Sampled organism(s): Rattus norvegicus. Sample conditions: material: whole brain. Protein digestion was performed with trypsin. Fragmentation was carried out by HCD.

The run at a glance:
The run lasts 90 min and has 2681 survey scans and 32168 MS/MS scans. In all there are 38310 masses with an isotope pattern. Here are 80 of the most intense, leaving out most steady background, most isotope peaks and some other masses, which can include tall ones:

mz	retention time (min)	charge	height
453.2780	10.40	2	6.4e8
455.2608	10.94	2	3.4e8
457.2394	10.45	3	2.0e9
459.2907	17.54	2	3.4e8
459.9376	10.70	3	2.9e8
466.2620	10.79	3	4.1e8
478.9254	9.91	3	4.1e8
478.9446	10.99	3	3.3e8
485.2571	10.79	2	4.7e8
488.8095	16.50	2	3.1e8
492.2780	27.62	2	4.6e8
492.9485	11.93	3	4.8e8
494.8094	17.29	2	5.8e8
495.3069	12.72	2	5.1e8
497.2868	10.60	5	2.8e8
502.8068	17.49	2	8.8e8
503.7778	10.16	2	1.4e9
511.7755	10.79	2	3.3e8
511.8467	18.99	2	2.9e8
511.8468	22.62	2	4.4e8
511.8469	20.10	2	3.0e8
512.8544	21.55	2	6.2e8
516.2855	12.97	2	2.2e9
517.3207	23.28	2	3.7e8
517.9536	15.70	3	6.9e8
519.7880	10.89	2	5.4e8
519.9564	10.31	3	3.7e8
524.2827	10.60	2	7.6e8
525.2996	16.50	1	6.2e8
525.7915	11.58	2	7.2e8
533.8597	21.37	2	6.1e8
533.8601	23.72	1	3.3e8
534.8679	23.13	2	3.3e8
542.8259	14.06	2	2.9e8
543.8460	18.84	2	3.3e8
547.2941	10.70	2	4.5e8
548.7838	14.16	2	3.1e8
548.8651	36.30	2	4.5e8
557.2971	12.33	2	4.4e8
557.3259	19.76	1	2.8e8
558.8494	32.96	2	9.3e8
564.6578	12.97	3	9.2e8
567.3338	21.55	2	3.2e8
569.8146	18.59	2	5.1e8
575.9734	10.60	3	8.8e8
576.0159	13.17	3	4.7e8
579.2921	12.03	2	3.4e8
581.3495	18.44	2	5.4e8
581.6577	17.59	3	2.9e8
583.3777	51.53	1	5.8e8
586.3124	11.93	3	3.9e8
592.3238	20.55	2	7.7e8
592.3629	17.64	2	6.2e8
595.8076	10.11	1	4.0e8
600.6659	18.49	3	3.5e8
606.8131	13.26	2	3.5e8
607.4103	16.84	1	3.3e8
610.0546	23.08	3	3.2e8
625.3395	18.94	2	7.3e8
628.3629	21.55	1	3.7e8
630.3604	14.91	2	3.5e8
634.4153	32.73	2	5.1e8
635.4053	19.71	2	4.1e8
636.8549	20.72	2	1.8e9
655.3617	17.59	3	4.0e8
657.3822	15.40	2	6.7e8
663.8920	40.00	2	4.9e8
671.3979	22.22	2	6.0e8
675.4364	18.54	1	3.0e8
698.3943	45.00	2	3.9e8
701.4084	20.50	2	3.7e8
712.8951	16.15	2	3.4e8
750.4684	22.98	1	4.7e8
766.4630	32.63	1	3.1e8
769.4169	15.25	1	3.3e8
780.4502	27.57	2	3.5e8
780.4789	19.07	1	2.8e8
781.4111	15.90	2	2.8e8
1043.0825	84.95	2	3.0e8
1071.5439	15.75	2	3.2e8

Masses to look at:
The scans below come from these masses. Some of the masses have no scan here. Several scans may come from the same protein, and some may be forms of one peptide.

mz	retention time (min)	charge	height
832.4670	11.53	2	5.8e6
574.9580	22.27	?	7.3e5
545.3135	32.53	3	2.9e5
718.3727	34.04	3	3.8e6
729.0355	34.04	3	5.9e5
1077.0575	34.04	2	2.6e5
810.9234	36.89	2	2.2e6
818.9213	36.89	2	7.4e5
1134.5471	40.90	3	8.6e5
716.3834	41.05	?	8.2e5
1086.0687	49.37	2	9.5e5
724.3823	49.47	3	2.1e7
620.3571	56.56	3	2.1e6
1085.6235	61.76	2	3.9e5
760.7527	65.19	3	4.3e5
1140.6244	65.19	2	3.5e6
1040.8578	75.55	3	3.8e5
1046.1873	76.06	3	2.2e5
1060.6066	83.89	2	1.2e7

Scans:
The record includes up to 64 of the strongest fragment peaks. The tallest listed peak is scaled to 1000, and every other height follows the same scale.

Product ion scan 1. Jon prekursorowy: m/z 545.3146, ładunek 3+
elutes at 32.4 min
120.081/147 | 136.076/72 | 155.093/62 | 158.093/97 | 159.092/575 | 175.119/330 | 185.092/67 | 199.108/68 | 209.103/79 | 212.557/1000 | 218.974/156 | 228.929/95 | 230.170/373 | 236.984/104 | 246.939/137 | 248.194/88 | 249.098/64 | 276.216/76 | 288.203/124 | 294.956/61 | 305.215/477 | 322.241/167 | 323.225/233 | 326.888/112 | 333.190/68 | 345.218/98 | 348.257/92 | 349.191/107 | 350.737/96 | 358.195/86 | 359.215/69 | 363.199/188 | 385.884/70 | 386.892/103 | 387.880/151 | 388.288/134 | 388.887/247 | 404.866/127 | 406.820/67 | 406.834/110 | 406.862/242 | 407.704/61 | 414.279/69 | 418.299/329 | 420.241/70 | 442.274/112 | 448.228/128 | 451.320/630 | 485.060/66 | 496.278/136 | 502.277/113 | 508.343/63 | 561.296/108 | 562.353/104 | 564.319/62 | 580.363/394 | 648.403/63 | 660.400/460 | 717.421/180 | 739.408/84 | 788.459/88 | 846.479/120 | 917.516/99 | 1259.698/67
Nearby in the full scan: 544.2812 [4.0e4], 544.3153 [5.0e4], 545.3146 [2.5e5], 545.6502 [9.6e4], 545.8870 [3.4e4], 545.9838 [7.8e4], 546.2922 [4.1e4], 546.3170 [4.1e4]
Peak assignments: {"y1": 451.320, "y2": 580.363, "y3": 717.421, "y3(2+)": 359.215, "y4": 788.459, "b1": 418.299, "b3": 660.400, "b4": 846.479, "b5": 917.516, "y2-18": 562.353, "imm(W)": 159.092, "tag ion": 305.215}
Top hit: (+304.21)-LQNWAHEK(+304.21)
Match probability: 0.90

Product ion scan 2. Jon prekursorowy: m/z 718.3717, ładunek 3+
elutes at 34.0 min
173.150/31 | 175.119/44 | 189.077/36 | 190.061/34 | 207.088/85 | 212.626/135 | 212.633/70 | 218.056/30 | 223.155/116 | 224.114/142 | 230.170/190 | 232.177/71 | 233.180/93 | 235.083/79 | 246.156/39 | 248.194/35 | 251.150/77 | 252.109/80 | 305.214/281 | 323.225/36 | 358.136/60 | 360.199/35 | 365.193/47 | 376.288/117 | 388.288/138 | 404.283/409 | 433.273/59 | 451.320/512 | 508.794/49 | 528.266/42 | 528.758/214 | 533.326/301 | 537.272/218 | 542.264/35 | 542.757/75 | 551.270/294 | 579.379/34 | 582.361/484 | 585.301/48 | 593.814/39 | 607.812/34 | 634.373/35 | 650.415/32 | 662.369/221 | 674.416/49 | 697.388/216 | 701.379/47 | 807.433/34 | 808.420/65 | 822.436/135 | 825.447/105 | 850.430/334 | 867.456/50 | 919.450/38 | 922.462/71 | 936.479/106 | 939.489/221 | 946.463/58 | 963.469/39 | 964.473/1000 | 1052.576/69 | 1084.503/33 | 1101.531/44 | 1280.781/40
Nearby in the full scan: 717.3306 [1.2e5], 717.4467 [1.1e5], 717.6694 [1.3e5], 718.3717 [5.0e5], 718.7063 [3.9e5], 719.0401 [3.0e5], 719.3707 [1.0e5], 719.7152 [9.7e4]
Peak assignments: {"y1": 451.320, "y2": 582.361, "y3": 697.388, "y4": 825.447, "y5": 939.489, "y6": 1052.576, "b1": 404.283, "b2": 533.326, "b3": 662.369, "b5": 850.430, "b6": 964.473, "b7": 1101.531, "b7(2+)": 551.270, "b8(2+)": 607.812, "y4-18": 807.433, "y4-17": 808.420, "y5-17": 922.462, "b4-18": 701.379, "b6-18": 946.463, "b7-17": 1084.503, "b7-18(2+)": 542.264, "b7-17(2+)": 542.757, "a1": 376.288, "a3": 634.373, "a5": 822.436, "a6": 936.479, "int. HI-28": 223.155, "int. NH-28": 224.114, "int. HI": 251.150, "int. NH": 252.109, "int. NQD": 358.136, "int. NHI": 365.193, "tag ion": 305.214}
Top hit: (+304.21)-VEEGMNHINQDMK(+304.21)
Match probability: 0.99

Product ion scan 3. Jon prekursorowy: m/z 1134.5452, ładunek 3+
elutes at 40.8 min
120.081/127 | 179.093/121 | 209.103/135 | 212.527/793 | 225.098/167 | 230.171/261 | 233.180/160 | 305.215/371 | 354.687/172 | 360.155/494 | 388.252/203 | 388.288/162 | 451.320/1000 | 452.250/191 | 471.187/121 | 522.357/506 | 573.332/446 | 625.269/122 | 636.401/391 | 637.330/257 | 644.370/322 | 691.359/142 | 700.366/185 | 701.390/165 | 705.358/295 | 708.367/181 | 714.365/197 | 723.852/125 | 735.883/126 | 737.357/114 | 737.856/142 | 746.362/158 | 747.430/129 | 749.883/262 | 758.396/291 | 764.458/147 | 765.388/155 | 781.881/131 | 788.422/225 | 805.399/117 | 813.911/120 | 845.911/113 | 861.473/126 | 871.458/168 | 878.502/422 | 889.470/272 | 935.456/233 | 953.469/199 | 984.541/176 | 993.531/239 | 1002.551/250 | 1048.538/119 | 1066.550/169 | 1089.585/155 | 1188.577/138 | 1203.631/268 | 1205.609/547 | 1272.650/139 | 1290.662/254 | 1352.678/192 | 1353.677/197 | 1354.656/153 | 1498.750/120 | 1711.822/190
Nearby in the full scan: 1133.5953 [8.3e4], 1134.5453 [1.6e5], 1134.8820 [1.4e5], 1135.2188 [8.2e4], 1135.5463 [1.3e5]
Peak assignments: {"y1": 451.320, "y2": 522.357, "y3": 636.401, "y4": 764.458, "y5": 878.502, "y6": 993.531, "y8": 1205.609, "y9": 1352.678, "y12": 1711.822, "b1": 452.250, "b3": 637.330, "b4": 708.367, "b5": 765.388, "b7": 953.469, "b8": 1066.550, "b11": 1354.656, "b12(2+)": 746.362, "b13(2+)": 781.881, "b14(2+)": 845.911, "y4-17": 747.430, "y5-17": 861.473, "y8-17": 1188.577, "b3-64": 573.332, "b4-64": 644.370, "b5-64": 701.390, "b6-64": 788.422, "b7-64": 889.470, "b7-18": 935.456, "b8-64": 1002.551, "b8-18": 1048.538, "b9-64": 1089.585, "b10-64": 1203.631, "b11-64": 1290.662, "b12-18(2+)": 737.357, "b12-17(2+)": 737.856, "b13-64": 1498.750, "int. HA": 209.103, "int. SH": 225.098, "int. PFD": 360.155, "imm(F)": 120.081, "tag ion": 305.215, "y9+i": 1353.677}
Top hit: (+304.21)-M(+15.99)GQAGSTISNSHAQPFDFPDDNQNAK(+304.21)
Match probability: 0.99

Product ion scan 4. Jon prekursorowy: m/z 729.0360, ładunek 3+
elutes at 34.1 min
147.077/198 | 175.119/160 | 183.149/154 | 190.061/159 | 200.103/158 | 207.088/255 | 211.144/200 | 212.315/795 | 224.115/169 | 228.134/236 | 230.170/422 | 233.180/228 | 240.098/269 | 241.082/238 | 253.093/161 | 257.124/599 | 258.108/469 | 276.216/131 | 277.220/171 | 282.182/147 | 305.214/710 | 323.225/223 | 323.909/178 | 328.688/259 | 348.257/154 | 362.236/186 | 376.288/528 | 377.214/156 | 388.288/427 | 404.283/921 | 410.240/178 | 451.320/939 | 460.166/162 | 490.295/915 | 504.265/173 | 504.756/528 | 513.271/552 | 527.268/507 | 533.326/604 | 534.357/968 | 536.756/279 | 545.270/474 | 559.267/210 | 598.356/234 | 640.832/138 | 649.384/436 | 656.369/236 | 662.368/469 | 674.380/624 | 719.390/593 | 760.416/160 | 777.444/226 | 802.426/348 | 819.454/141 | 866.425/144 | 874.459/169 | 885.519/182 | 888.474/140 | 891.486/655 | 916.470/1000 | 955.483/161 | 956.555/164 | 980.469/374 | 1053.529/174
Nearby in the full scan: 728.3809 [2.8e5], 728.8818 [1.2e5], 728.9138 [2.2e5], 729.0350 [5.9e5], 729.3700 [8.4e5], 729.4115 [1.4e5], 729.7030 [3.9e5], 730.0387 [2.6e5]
Against scan 2, the neutral mass is about 31.99 Da heavier. Shared peaks include that scan's b1, b2, b3 and y1.
Peak assignments: {"y1": 451.320, "y2": 598.356, "y5": 955.483, "b1": 404.283, "b2": 533.326, "b3": 662.368, "b4": 719.390, "b5": 866.425, "b6": 980.469, "b7(2+)": 559.267, "y2-64": 534.357, "y3-64": 649.384, "y4-64": 777.444, "y5-64": 891.486, "b5-64": 802.426, "b6-64": 916.470, "b7-64": 1053.529, "a1": 376.288, "tag ion": 305.214}
Top hit: (+304.21)-VEEGM(+15.99)NHINQDM(+15.99)K(+304.21)
Match probability: 0.99

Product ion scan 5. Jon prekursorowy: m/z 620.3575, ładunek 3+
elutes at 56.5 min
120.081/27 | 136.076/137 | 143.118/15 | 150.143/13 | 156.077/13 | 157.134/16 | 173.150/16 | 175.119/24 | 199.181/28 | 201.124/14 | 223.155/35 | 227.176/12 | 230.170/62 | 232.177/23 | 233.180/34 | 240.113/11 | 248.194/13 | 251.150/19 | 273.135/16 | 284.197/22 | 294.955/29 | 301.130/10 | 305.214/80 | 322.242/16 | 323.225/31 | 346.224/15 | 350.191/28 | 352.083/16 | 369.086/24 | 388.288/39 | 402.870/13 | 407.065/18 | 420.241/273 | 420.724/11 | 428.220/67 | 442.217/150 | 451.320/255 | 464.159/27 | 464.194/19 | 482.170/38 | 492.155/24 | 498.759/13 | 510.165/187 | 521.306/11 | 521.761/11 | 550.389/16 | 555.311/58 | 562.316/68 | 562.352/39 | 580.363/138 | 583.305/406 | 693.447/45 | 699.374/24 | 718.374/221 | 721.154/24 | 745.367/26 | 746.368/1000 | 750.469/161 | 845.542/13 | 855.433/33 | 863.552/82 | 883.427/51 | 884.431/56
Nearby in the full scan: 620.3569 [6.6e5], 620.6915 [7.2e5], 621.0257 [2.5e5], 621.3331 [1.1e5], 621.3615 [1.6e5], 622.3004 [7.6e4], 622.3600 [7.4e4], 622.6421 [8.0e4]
Peak assignments: {"y1": 451.320, "y2": 580.363, "y3": 693.447, "y4": 750.469, "y5": 863.552, "b1": 420.241, "b2": 583.305, "b3": 746.368, "b4": 883.427, "b4(2+)": 442.217, "b5(2+)": 498.759, "y2-18": 562.352, "y5-18": 845.542, "a3": 718.374, "a4": 855.433, "int. IL-28": 199.181, "int. HI-28": 223.155, "int. IL": 227.176, "int. HI": 251.150, "int. YH-28": 273.135, "int. ILG": 284.197, "int. YH": 301.130, "int. YYH": 464.194, "imm(Y)": 136.076, "tag ion": 305.214, "b4+i": 884.431}
Top hit: (+304.21)-DYYHILGIEK(+304.21)
Match probability: 0.99

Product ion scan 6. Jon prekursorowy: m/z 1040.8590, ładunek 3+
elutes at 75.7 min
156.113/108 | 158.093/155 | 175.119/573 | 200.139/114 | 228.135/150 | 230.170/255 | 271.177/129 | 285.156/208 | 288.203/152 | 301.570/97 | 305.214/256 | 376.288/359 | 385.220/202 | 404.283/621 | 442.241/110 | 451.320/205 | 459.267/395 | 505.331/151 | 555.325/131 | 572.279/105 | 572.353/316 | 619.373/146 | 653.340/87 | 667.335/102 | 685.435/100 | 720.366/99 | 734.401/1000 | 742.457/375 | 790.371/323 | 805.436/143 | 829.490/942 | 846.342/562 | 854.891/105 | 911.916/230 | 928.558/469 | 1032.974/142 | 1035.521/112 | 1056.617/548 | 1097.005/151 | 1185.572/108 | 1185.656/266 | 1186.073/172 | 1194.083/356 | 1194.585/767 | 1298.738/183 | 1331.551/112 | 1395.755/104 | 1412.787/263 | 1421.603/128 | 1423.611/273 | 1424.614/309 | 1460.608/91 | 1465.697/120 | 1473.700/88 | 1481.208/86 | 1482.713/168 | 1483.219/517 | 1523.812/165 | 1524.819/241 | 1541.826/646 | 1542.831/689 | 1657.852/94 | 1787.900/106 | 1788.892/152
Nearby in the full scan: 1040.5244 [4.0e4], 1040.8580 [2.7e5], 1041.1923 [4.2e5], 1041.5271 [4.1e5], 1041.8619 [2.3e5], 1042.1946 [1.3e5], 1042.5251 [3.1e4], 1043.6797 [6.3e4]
Peak assignments: {"y1": 175.119, "y2": 288.203, "y4": 459.267, "y5": 572.353, "y6": 685.435, "y7": 742.457, "y8": 829.490, "y9": 928.558, "y10": 1056.617, "y11": 1185.656, "y12": 1298.738, "y13": 1412.787, "y14": 1541.826, "y16": 1787.900, "y21(2+)": 1194.083, "b1": 404.283, "b2": 505.331, "b3": 619.373, "b4": 734.401, "b5": 805.436, "b9(2+)": 667.335, "b11(2+)": 790.371, "b12(2+)": 854.891, "b13(2+)": 911.916, "b15(2+)": 1032.974, "b16(2+)": 1097.005, "y1-17": 158.093, "y2-17": 271.177, "y3-17": 385.220, "y4-17": 442.241, "y5-17": 555.325, "y13-17": 1395.755, "y14-18": 1523.812, "y21-17(2+)": 1185.572, "a1": 376.288, "int. NL-28": 200.139, "int. NL": 228.135, "int. IGN": 285.156, "tag ion": 305.214, "y21-17(2+)+i": 1186.073, "y21(2+)+i": 1194.585, "y14-18+i": 1524.819, "y14+i": 1542.831, "y16+i": 1788.892}
Top hit: (+304.21)-VTNDARENEMDENLEQVSGIIGNLR
Match probability: 0.99

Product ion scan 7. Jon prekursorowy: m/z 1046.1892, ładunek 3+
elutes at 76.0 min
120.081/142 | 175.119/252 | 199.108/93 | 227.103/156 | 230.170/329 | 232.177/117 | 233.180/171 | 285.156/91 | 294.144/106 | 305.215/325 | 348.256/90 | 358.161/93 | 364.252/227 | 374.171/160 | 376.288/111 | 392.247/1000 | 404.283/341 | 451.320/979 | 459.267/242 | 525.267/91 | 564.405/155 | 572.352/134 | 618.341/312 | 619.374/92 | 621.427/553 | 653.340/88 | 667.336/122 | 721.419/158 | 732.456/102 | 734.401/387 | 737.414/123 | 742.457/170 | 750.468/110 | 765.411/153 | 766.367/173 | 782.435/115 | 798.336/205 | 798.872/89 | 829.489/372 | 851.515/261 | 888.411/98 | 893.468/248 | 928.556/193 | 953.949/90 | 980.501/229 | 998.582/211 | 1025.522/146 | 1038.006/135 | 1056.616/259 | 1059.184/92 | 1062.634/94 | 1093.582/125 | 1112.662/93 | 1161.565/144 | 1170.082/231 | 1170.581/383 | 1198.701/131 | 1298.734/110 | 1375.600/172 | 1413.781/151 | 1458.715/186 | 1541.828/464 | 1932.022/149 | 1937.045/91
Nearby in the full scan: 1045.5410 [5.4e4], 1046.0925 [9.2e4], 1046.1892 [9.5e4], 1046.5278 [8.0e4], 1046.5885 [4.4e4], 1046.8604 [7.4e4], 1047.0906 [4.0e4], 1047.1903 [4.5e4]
Relative to scan 6, this peptide measures about 15.99 Da heavier. Recurring here: scan 6's y4, y5, y7, y8, y9, y10, y12 and y14.
Peak assignments: {"y1": 175.119, "y4": 459.267, "y5": 572.352, "y7": 742.457, "y8": 829.489, "y9": 928.556, "y10": 1056.616, "y12": 1298.734, "y14": 1541.828, "b1": 404.283, "b3": 619.374, "b4": 734.401, "b9(2+)": 667.336, "a1": 376.288, "int. IGN": 285.156, "tag ion": 305.215}
Top hit: (+304.21)-VTNDARENEM(+15.99)DENLEQVSGIIGNLR
Match probability: 0.99

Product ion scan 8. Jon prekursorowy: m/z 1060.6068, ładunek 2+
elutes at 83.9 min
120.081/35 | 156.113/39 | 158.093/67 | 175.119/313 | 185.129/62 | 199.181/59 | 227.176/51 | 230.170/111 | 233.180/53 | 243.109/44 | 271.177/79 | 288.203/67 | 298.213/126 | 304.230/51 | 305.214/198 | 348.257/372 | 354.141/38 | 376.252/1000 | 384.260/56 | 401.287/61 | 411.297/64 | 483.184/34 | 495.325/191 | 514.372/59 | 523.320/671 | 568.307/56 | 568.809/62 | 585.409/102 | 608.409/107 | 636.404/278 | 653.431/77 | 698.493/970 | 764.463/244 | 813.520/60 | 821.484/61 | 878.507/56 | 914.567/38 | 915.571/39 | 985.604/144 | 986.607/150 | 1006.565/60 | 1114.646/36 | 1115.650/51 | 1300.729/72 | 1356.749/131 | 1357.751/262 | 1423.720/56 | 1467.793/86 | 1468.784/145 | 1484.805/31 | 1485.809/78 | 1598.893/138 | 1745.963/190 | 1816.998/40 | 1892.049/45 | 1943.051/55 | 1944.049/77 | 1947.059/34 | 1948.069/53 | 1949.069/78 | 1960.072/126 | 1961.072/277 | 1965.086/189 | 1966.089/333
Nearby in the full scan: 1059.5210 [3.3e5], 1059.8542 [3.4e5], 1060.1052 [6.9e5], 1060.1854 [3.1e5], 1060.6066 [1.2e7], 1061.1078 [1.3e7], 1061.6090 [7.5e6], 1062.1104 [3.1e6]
Peak assignments: {"y1": 175.119, "y2": 288.203, "y3": 401.287, "y4": 514.372, "y5": 585.409, "y6": 698.493, "y7": 813.520, "y8": 914.567, "y9": 985.604, "y10": 1114.646, "y13": 1356.749, "y14": 1484.805, "b1": 376.252, "b2": 523.320, "b3": 636.404, "b4": 764.463, "b5": 821.484, "b6": 878.507, "b7": 1006.565, "y1-17": 158.093, "y2-17": 271.177, "y3-17": 384.260, "y14-17": 1467.793, "a1": 348.257, "a2": 495.325, "a3": 608.409, "int. IA": 185.129, "int. LL-28": 199.181, "int. LL": 227.176, "int. QGG": 243.109, "int. IAL": 298.213, "int. IALL": 411.297, "imm(F)": 120.081, "tag ion": 305.214, "y8+i": 915.571, "y9+i": 986.607, "y14-17+i": 1468.784}
Top hit: (+304.21)-AFLQGGQEATDIALLLR
Match probability: 0.99

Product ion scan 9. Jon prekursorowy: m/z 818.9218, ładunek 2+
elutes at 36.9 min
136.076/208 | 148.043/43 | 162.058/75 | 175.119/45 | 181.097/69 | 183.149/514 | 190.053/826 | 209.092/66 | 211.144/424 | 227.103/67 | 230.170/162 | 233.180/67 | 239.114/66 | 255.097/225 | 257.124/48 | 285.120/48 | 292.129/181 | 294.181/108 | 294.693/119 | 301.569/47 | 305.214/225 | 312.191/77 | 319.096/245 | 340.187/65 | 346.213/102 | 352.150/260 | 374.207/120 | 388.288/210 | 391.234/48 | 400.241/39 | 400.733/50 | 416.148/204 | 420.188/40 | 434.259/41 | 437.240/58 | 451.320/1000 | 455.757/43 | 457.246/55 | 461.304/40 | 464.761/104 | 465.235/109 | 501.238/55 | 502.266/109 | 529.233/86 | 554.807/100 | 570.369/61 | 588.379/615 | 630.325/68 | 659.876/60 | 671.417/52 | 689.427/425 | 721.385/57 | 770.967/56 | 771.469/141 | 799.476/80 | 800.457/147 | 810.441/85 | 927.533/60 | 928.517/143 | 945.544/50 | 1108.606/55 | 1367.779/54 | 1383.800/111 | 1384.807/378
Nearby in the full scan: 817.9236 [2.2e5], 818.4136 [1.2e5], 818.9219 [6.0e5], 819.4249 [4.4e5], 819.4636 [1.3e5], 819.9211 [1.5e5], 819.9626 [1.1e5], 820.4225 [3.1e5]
Peak assignments: {"y1": 451.320, "y2": 588.379, "y3": 689.427, "y5": 945.544, "y6": 1108.606, "y6(2+)": 554.807, "y8(2+)": 659.876, "b1": 190.053, "b2": 319.096, "b3": 416.148, "b4": 529.233, "y2-18": 570.369, "y3-18": 671.417, "y4-18": 799.476, "y4-17": 800.457, "y5-18": 927.533, "y5-17": 928.517, "y5-17(2+)": 464.761, "b2-64": 255.097, "b3-64": 352.150, "b4-64": 465.235, "a1": 162.058, "a4": 501.238, "int. PL-28": 183.149, "int. EP-18": 209.092, "int. PL": 211.144, "int. EP": 227.103, "int. TH": 239.114, "int. QQ": 257.124, "int. YQ": 292.129, "int. EPL": 340.187, "int. PLY": 374.207, "int. YQQ": 420.188, "int. PLYQ": 502.266, "int. PLYQQ": 630.325, "imm(Y)": 136.076, "tag ion": 305.214}
Top hit: (+42.01)-M(+15.99)EPLYQQTHK(+304.21)
Match probability: 0.99

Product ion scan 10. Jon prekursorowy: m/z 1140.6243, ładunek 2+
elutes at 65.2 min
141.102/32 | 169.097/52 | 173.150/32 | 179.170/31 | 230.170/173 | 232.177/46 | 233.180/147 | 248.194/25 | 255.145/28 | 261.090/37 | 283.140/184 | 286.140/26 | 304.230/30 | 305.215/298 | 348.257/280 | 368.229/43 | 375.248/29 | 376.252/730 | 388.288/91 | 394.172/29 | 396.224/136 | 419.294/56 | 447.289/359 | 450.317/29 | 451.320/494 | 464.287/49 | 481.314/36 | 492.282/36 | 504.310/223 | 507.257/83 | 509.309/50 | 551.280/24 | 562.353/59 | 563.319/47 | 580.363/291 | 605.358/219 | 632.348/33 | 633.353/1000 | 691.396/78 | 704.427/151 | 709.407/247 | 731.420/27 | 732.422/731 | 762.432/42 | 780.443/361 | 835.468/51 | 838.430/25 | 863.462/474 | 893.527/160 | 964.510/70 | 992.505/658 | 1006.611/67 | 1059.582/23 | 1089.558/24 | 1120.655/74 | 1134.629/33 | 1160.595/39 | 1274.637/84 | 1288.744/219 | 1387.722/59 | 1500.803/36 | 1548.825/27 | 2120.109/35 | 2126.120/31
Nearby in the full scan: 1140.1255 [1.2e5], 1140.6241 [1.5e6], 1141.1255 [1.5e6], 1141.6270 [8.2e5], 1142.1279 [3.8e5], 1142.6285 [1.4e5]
Peak assignments: {"y1": 451.320, "y2": 580.363, "y3": 709.407, "y4": 780.443, "y5": 893.527, "y6": 1006.611, "y7": 1120.655, "y9": 1288.744, "y11": 1548.825, "b1": 376.252, "b2": 447.289, "b3": 504.310, "b4": 633.353, "b5": 732.422, "b6": 863.462, "b7": 992.505, "b8": 1089.558, "b9": 1160.595, "b10": 1274.637, "b11": 1387.722, "b12": 1500.803, "y2-18": 562.353, "y3-18": 691.396, "y4-18": 762.432, "a1": 348.257, "a2": 419.294, "a4": 605.358, "a5": 704.427, "a6": 835.468, "a7": 964.510, "int. PA-28": 141.102, "int. PA": 169.097, "int. ME": 261.090, "int. PAN": 283.140, "int. GEV": 286.140, "int. PANL": 396.224, "int. PANLL": 509.309, "tag ion": 305.215}
Top hit: (+304.21)-AAGEVMEPANLLAEEK(+304.21)
Match probability: 0.99

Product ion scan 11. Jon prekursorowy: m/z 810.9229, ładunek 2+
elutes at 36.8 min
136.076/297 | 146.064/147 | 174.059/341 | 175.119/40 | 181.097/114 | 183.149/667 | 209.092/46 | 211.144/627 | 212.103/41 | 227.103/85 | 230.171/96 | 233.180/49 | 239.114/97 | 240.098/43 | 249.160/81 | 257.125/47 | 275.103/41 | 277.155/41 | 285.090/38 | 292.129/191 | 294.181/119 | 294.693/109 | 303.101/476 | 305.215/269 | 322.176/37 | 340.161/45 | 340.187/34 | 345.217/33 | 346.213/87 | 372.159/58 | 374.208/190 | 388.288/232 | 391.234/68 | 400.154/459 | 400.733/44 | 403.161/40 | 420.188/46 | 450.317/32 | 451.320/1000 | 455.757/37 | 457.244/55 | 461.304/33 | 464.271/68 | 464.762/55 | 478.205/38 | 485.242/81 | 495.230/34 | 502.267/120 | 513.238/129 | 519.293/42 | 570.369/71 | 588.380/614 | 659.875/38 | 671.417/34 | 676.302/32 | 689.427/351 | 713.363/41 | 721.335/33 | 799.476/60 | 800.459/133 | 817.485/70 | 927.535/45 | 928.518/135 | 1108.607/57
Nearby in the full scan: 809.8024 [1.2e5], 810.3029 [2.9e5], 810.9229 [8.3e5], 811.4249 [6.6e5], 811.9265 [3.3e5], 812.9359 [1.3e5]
Against scan 9, the neutral mass is about 16.00 Da lighter. Shared peaks include that scan's y1, y2, y3, y6 and y8(2+). Moved by the same mass: scan 9's b1 to 174.059, b2 to 303.101, b3 to 400.154, b4 to 513.238.
Peak assignments: {"y1": 451.320, "y2": 588.380, "y3": 689.427, "y4": 817.485, "y6": 1108.607, "y8(2+)": 659.875, "b1": 174.059, "b2": 303.101, "b3": 400.154, "b4": 513.238, "b5": 676.302, "y2-18": 570.369, "y3-18": 671.417, "y4-18": 799.476, "y4-17": 800.459, "y5-18": 927.535, "y5-17": 928.518, "y5-18(2+)": 464.271, "y5-17(2+)": 464.762, "b2-18": 285.090, "b4-18": 495.230, "a1": 146.064, "a2": 275.103, "a3": 372.159, "a4": 485.242, "int. PL-28": 183.149, "int. EP-18": 209.092, "int. PL": 211.144, "int. EP": 227.103, "int. TH": 239.114, "int. LY-28": 249.160, "int. QQ": 257.125, "int. LY": 277.155, "int. YQ": 292.129, "int. EPL-18": 322.176, "int. EPL": 340.187, "int. PLY": 374.208, "int. YQQ": 420.188, "int. PLYQ": 502.267, "imm(Y)": 136.076, "tag ion": 305.215}
Top hit: (+42.01)-MEPLYQQTHK(+304.21)
Match probability: 0.99

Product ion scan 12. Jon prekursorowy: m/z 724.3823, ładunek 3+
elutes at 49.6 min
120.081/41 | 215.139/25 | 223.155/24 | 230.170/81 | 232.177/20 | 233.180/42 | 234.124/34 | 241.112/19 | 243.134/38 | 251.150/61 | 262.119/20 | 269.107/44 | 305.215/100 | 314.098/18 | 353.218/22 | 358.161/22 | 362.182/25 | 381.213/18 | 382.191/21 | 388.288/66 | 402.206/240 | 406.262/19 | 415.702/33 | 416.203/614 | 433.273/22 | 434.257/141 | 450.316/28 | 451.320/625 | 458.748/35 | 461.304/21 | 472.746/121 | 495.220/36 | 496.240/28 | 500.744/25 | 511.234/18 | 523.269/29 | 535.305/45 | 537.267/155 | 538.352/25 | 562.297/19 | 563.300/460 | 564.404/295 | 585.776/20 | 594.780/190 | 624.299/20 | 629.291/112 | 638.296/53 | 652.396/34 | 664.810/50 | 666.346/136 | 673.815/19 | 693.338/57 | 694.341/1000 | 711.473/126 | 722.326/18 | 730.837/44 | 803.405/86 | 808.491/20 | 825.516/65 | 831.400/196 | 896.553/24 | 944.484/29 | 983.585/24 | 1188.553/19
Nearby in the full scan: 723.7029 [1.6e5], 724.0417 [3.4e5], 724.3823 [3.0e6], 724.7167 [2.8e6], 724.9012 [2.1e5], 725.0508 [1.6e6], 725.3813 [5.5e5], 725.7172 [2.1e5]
Peak assignments: {"y1": 451.320, "y2": 564.404, "y3": 711.473, "y4": 825.516, "y5": 896.553, "y6": 983.585, "b1": 434.257, "b2": 563.300, "b3": 694.341, "b4": 831.400, "b4(2+)": 416.203, "b5": 944.484, "b5(2+)": 472.746, "b6(2+)": 537.267, "b7": 1188.553, "b7(2+)": 594.780, "b8(2+)": 638.296, "b9(2+)": 673.815, "b10(2+)": 730.837, "y4-17": 808.491, "b7-18(2+)": 585.776, "b8-18(2+)": 629.291, "b9-18(2+)": 664.810, "b10-17(2+)": 722.326, "a1": 406.262, "a2": 535.305, "a3": 666.346, "a4": 803.405, "int. LE-28": 215.139, "int. HL-28": 223.155, "int. NF-28": 234.124, "int. MH-28": 241.112, "int. LE": 243.134, "int. HL": 251.150, "int. NF": 262.119, "int. MH": 269.107, "int. LED": 358.161, "int. MHL": 382.191, "int. HLED": 495.220, "int. EMHL": 511.234, "imm(F)": 120.081, "tag ion": 305.215}
Top hit: (+304.21)-EEMHLEDSANFIK(+304.21)
Match probability: 0.99

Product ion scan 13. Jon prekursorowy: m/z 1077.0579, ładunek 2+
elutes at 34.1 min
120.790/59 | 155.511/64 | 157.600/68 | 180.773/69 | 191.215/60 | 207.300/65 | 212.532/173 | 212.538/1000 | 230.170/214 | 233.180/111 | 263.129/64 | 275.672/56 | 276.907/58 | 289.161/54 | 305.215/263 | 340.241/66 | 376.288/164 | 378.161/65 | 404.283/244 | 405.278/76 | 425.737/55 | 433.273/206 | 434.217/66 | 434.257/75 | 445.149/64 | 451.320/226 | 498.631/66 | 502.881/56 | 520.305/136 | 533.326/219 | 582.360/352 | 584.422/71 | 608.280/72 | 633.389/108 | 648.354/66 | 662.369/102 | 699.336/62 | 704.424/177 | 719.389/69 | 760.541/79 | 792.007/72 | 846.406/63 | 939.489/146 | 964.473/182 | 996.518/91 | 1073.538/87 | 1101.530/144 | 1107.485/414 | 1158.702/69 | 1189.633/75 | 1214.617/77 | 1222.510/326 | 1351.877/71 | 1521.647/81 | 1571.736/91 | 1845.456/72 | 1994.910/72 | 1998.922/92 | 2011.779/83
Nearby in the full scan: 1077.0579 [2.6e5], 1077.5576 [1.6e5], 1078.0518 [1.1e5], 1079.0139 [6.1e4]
Same neutral mass as scan 2, in a different charge state and at about the same time. Recurring here: that scan's b1, b2, b3, b6, b7, y1, y2 and y5.
Peak assignments: {"y1": 451.320, "y2": 582.360, "y5": 939.489, "y7": 1189.633, "b1": 404.283, "b2": 533.326, "b3": 662.369, "b4": 719.389, "b6": 964.473, "b7": 1101.530, "b8": 1214.617, "b11": 1571.736, "a1": 376.288, "a7": 1073.538, "tag ion": 305.215}
Top hit: (+304.21)-VEEGMNHINQDMK(+304.21)
Match probability: 0.99

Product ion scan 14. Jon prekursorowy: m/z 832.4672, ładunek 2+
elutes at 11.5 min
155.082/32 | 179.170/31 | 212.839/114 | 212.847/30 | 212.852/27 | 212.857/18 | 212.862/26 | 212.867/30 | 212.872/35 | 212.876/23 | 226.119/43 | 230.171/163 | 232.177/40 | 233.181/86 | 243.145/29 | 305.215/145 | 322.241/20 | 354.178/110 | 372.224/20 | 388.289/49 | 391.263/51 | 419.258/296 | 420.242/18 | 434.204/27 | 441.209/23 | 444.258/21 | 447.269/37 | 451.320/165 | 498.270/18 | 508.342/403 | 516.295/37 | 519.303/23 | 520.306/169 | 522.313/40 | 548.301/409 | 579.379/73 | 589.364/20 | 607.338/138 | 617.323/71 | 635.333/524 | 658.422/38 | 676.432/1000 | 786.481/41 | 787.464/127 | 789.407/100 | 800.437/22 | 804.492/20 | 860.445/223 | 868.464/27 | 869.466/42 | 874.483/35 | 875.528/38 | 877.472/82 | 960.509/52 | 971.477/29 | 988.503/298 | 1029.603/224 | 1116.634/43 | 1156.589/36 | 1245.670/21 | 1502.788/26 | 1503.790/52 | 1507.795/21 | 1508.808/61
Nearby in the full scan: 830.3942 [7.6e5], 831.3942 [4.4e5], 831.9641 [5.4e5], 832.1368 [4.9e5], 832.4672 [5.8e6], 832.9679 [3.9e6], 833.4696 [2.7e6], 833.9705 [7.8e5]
Peak assignments: {"y1": 451.320, "y2": 508.342, "y3": 579.379, "y4": 676.432, "y5": 804.492, "y6": 875.528, "y8": 1029.603, "y9": 1116.634, "y10": 1245.670, "b1": 419.258, "b2": 548.301, "b3": 635.333, "b5": 789.407, "b6": 860.445, "b7": 988.503, "b9": 1156.589, "y4-18": 658.422, "y5-17": 787.464, "b3-18": 617.323, "b7-17": 971.477, "a1": 391.263, "a2": 520.306, "a3": 607.338, "a7": 960.509, "int. PG": 155.082, "int. QP": 226.119, "int. PGAQ": 354.178, "tag ion": 305.215}
Top hit: (+304.21)-NESPGAQPAGK(+304.21)
Match probability: 0.99

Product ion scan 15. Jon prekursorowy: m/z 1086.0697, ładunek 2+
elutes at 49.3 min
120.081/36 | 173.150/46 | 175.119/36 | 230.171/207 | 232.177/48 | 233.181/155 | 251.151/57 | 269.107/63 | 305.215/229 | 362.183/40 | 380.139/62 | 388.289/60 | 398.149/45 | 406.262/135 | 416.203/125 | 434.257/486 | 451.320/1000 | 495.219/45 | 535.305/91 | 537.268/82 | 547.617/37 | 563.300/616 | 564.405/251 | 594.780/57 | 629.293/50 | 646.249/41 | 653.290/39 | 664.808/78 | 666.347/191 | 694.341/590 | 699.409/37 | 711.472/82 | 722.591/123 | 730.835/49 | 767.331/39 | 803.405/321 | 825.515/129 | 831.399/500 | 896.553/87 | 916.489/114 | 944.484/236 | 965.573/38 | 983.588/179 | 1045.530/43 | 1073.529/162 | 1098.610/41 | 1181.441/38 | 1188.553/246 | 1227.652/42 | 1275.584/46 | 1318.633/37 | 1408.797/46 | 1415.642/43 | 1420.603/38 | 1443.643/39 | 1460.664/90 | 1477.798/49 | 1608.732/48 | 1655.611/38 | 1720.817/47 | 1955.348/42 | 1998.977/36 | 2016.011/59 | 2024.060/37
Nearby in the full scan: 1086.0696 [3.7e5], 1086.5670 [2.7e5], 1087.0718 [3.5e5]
Same neutral mass as scan 12, in a different charge state and at about the same time. The peaks in common include scan 12's b7(2+), b10(2+), y1, y2, y3, y4, y5 and y6.
Peak assignments: {"y1": 451.320, "y2": 564.405, "y3": 711.472, "y4": 825.515, "y5": 896.553, "y6": 983.588, "y7": 1098.610, "y8": 1227.652, "y10": 1477.798, "b1": 434.257, "b2": 563.300, "b3": 694.341, "b4": 831.399, "b5": 944.484, "b6": 1073.529, "b6(2+)": 537.268, "b7": 1188.553, "b7(2+)": 594.780, "b8": 1275.584, "b10": 1460.664, "b10(2+)": 730.835, "b12": 1720.817, "y6-18": 965.573, "b8-18(2+)": 629.293, "b9-18(2+)": 664.808, "b10-17": 1443.643, "a1": 406.262, "a2": 535.305, "a3": 666.347, "a4": 803.405, "a5": 916.489, "a6": 1045.530, "int. HL": 251.151, "int. MH": 269.107, "int. EMH-18": 380.139, "int. EMH": 398.149, "int. HLED": 495.219, "imm(F)": 120.081, "tag ion": 305.215}
Top hit: (+304.21)-EEMHLEDSANFIK(+304.21)
Match probability: 0.99

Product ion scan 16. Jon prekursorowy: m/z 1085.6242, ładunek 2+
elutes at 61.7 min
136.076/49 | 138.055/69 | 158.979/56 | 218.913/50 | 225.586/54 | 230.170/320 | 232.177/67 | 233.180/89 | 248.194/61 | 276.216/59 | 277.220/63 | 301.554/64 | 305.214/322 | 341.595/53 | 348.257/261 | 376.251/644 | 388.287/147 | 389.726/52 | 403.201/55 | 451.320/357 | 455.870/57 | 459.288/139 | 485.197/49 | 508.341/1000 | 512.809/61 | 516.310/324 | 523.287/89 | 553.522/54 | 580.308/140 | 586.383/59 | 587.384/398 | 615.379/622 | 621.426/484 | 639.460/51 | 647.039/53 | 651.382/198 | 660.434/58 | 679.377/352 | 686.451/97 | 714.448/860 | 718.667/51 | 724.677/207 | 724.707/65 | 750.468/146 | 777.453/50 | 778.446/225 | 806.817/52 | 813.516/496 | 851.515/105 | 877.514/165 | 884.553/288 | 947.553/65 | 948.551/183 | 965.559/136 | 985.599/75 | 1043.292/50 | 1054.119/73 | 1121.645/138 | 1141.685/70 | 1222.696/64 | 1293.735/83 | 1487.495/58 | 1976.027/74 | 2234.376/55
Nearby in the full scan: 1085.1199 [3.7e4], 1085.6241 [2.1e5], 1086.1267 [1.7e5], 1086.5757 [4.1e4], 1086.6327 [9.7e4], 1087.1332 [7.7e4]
Peak assignments: {"y1": 451.320, "y2": 508.341, "y3": 621.426, "y4": 750.468, "y5": 851.515, "y6": 965.559, "y8": 1121.645, "y9": 1222.696, "y10": 1293.735, "b1": 376.251, "b2": 523.287, "b3": 580.308, "b4": 679.377, "b5": 778.446, "b6": 877.514, "b7": 948.551, "y6-18": 947.553, "b2-64": 459.288, "b3-64": 516.310, "b4-64": 615.379, "b5-64": 714.448, "b6-64": 813.516, "b7-64": 884.553, "b8-64": 985.599, "b10-64": 1141.685, "a1": 348.257, "a4": 651.382, "int. M(+15.99)GVV": 403.201, "tag ion": 305.214}
Top hit: (+304.21)-AM(+15.99)GVVVATGVNTEIGK(+304.21)
Match probability: 0.99

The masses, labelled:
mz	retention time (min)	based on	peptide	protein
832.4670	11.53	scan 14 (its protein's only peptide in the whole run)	(+304.21)-NESPGAQPAGK(+304.21)	Rgs3 (rests on one peptide)
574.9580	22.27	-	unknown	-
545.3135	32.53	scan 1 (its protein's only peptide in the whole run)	(+304.21)-LQNWAHEK(+304.21)	Vps11 (rests on one peptide)
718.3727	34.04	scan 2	(+304.21)-VEEGMNHINQDMK(+304.21)	a variant or close relative of Snap25
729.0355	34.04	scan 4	(+304.21)-VEEGM(+15.99)NHINQDM(+15.99)K(+304.21)	a variant or close relative of Snap25
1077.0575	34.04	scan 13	(+304.21)-VEEGMNHINQDMK(+304.21)	a variant or close relative of Snap25
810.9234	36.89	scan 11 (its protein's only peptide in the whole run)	(+42.01)-MEPLYQQTHK(+304.21)	Gosr2 (rests on one peptide)
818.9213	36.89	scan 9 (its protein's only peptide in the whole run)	(+42.01)-M(+15.99)EPLYQQTHK(+304.21)	Gosr2 (rests on one peptide)
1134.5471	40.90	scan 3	(+304.21)-M(+15.99)GQAGSTISNSHAQPFDFPDDNQNAK(+304.21)	Gja1
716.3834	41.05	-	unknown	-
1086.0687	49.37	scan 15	(+304.21)-EEMHLEDSANFIK(+304.21)	Atp2a2
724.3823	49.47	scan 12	(+304.21)-EEMHLEDSANFIK(+304.21)	Atp2a2
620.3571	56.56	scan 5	(+304.21)-DYYHILGIEK(+304.21)	Dnajb4
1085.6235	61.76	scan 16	(+304.21)-AM(+15.99)GVVVATGVNTEIGK(+304.21)	Atp2a2
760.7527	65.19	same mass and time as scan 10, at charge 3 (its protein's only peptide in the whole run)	(+304.21)-AAGEVMEPANLLAEEK(+304.21)	Atp6v1d (rests on one peptide)
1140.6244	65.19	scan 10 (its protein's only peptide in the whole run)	(+304.21)-AAGEVMEPANLLAEEK(+304.21)	Atp6v1d (rests on one peptide)
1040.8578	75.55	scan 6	(+304.21)-VTNDARENEMDENLEQVSGIIGNLR	Snap25
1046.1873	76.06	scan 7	(+304.21)-VTNDARENEM(+15.99)DENLEQVSGIIGNLR	Snap25
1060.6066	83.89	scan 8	(+304.21)-AFLQGGQEATDIALLLR	Dctn1

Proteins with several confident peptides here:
- Scans 2, 4, 6, 7 and 13: 2 peptides of Synaptosomal-associated protein 25 (Snap25, P60881) or of its close relatives.
- Scans 12, 15 and 16: 2 peptides of Sarcoplasmic/endoplasmic reticulum calcium ATPase 2 (Atp2a2, P11507). These scans cover residues 219-234 and 573-585 of its 1043 residues.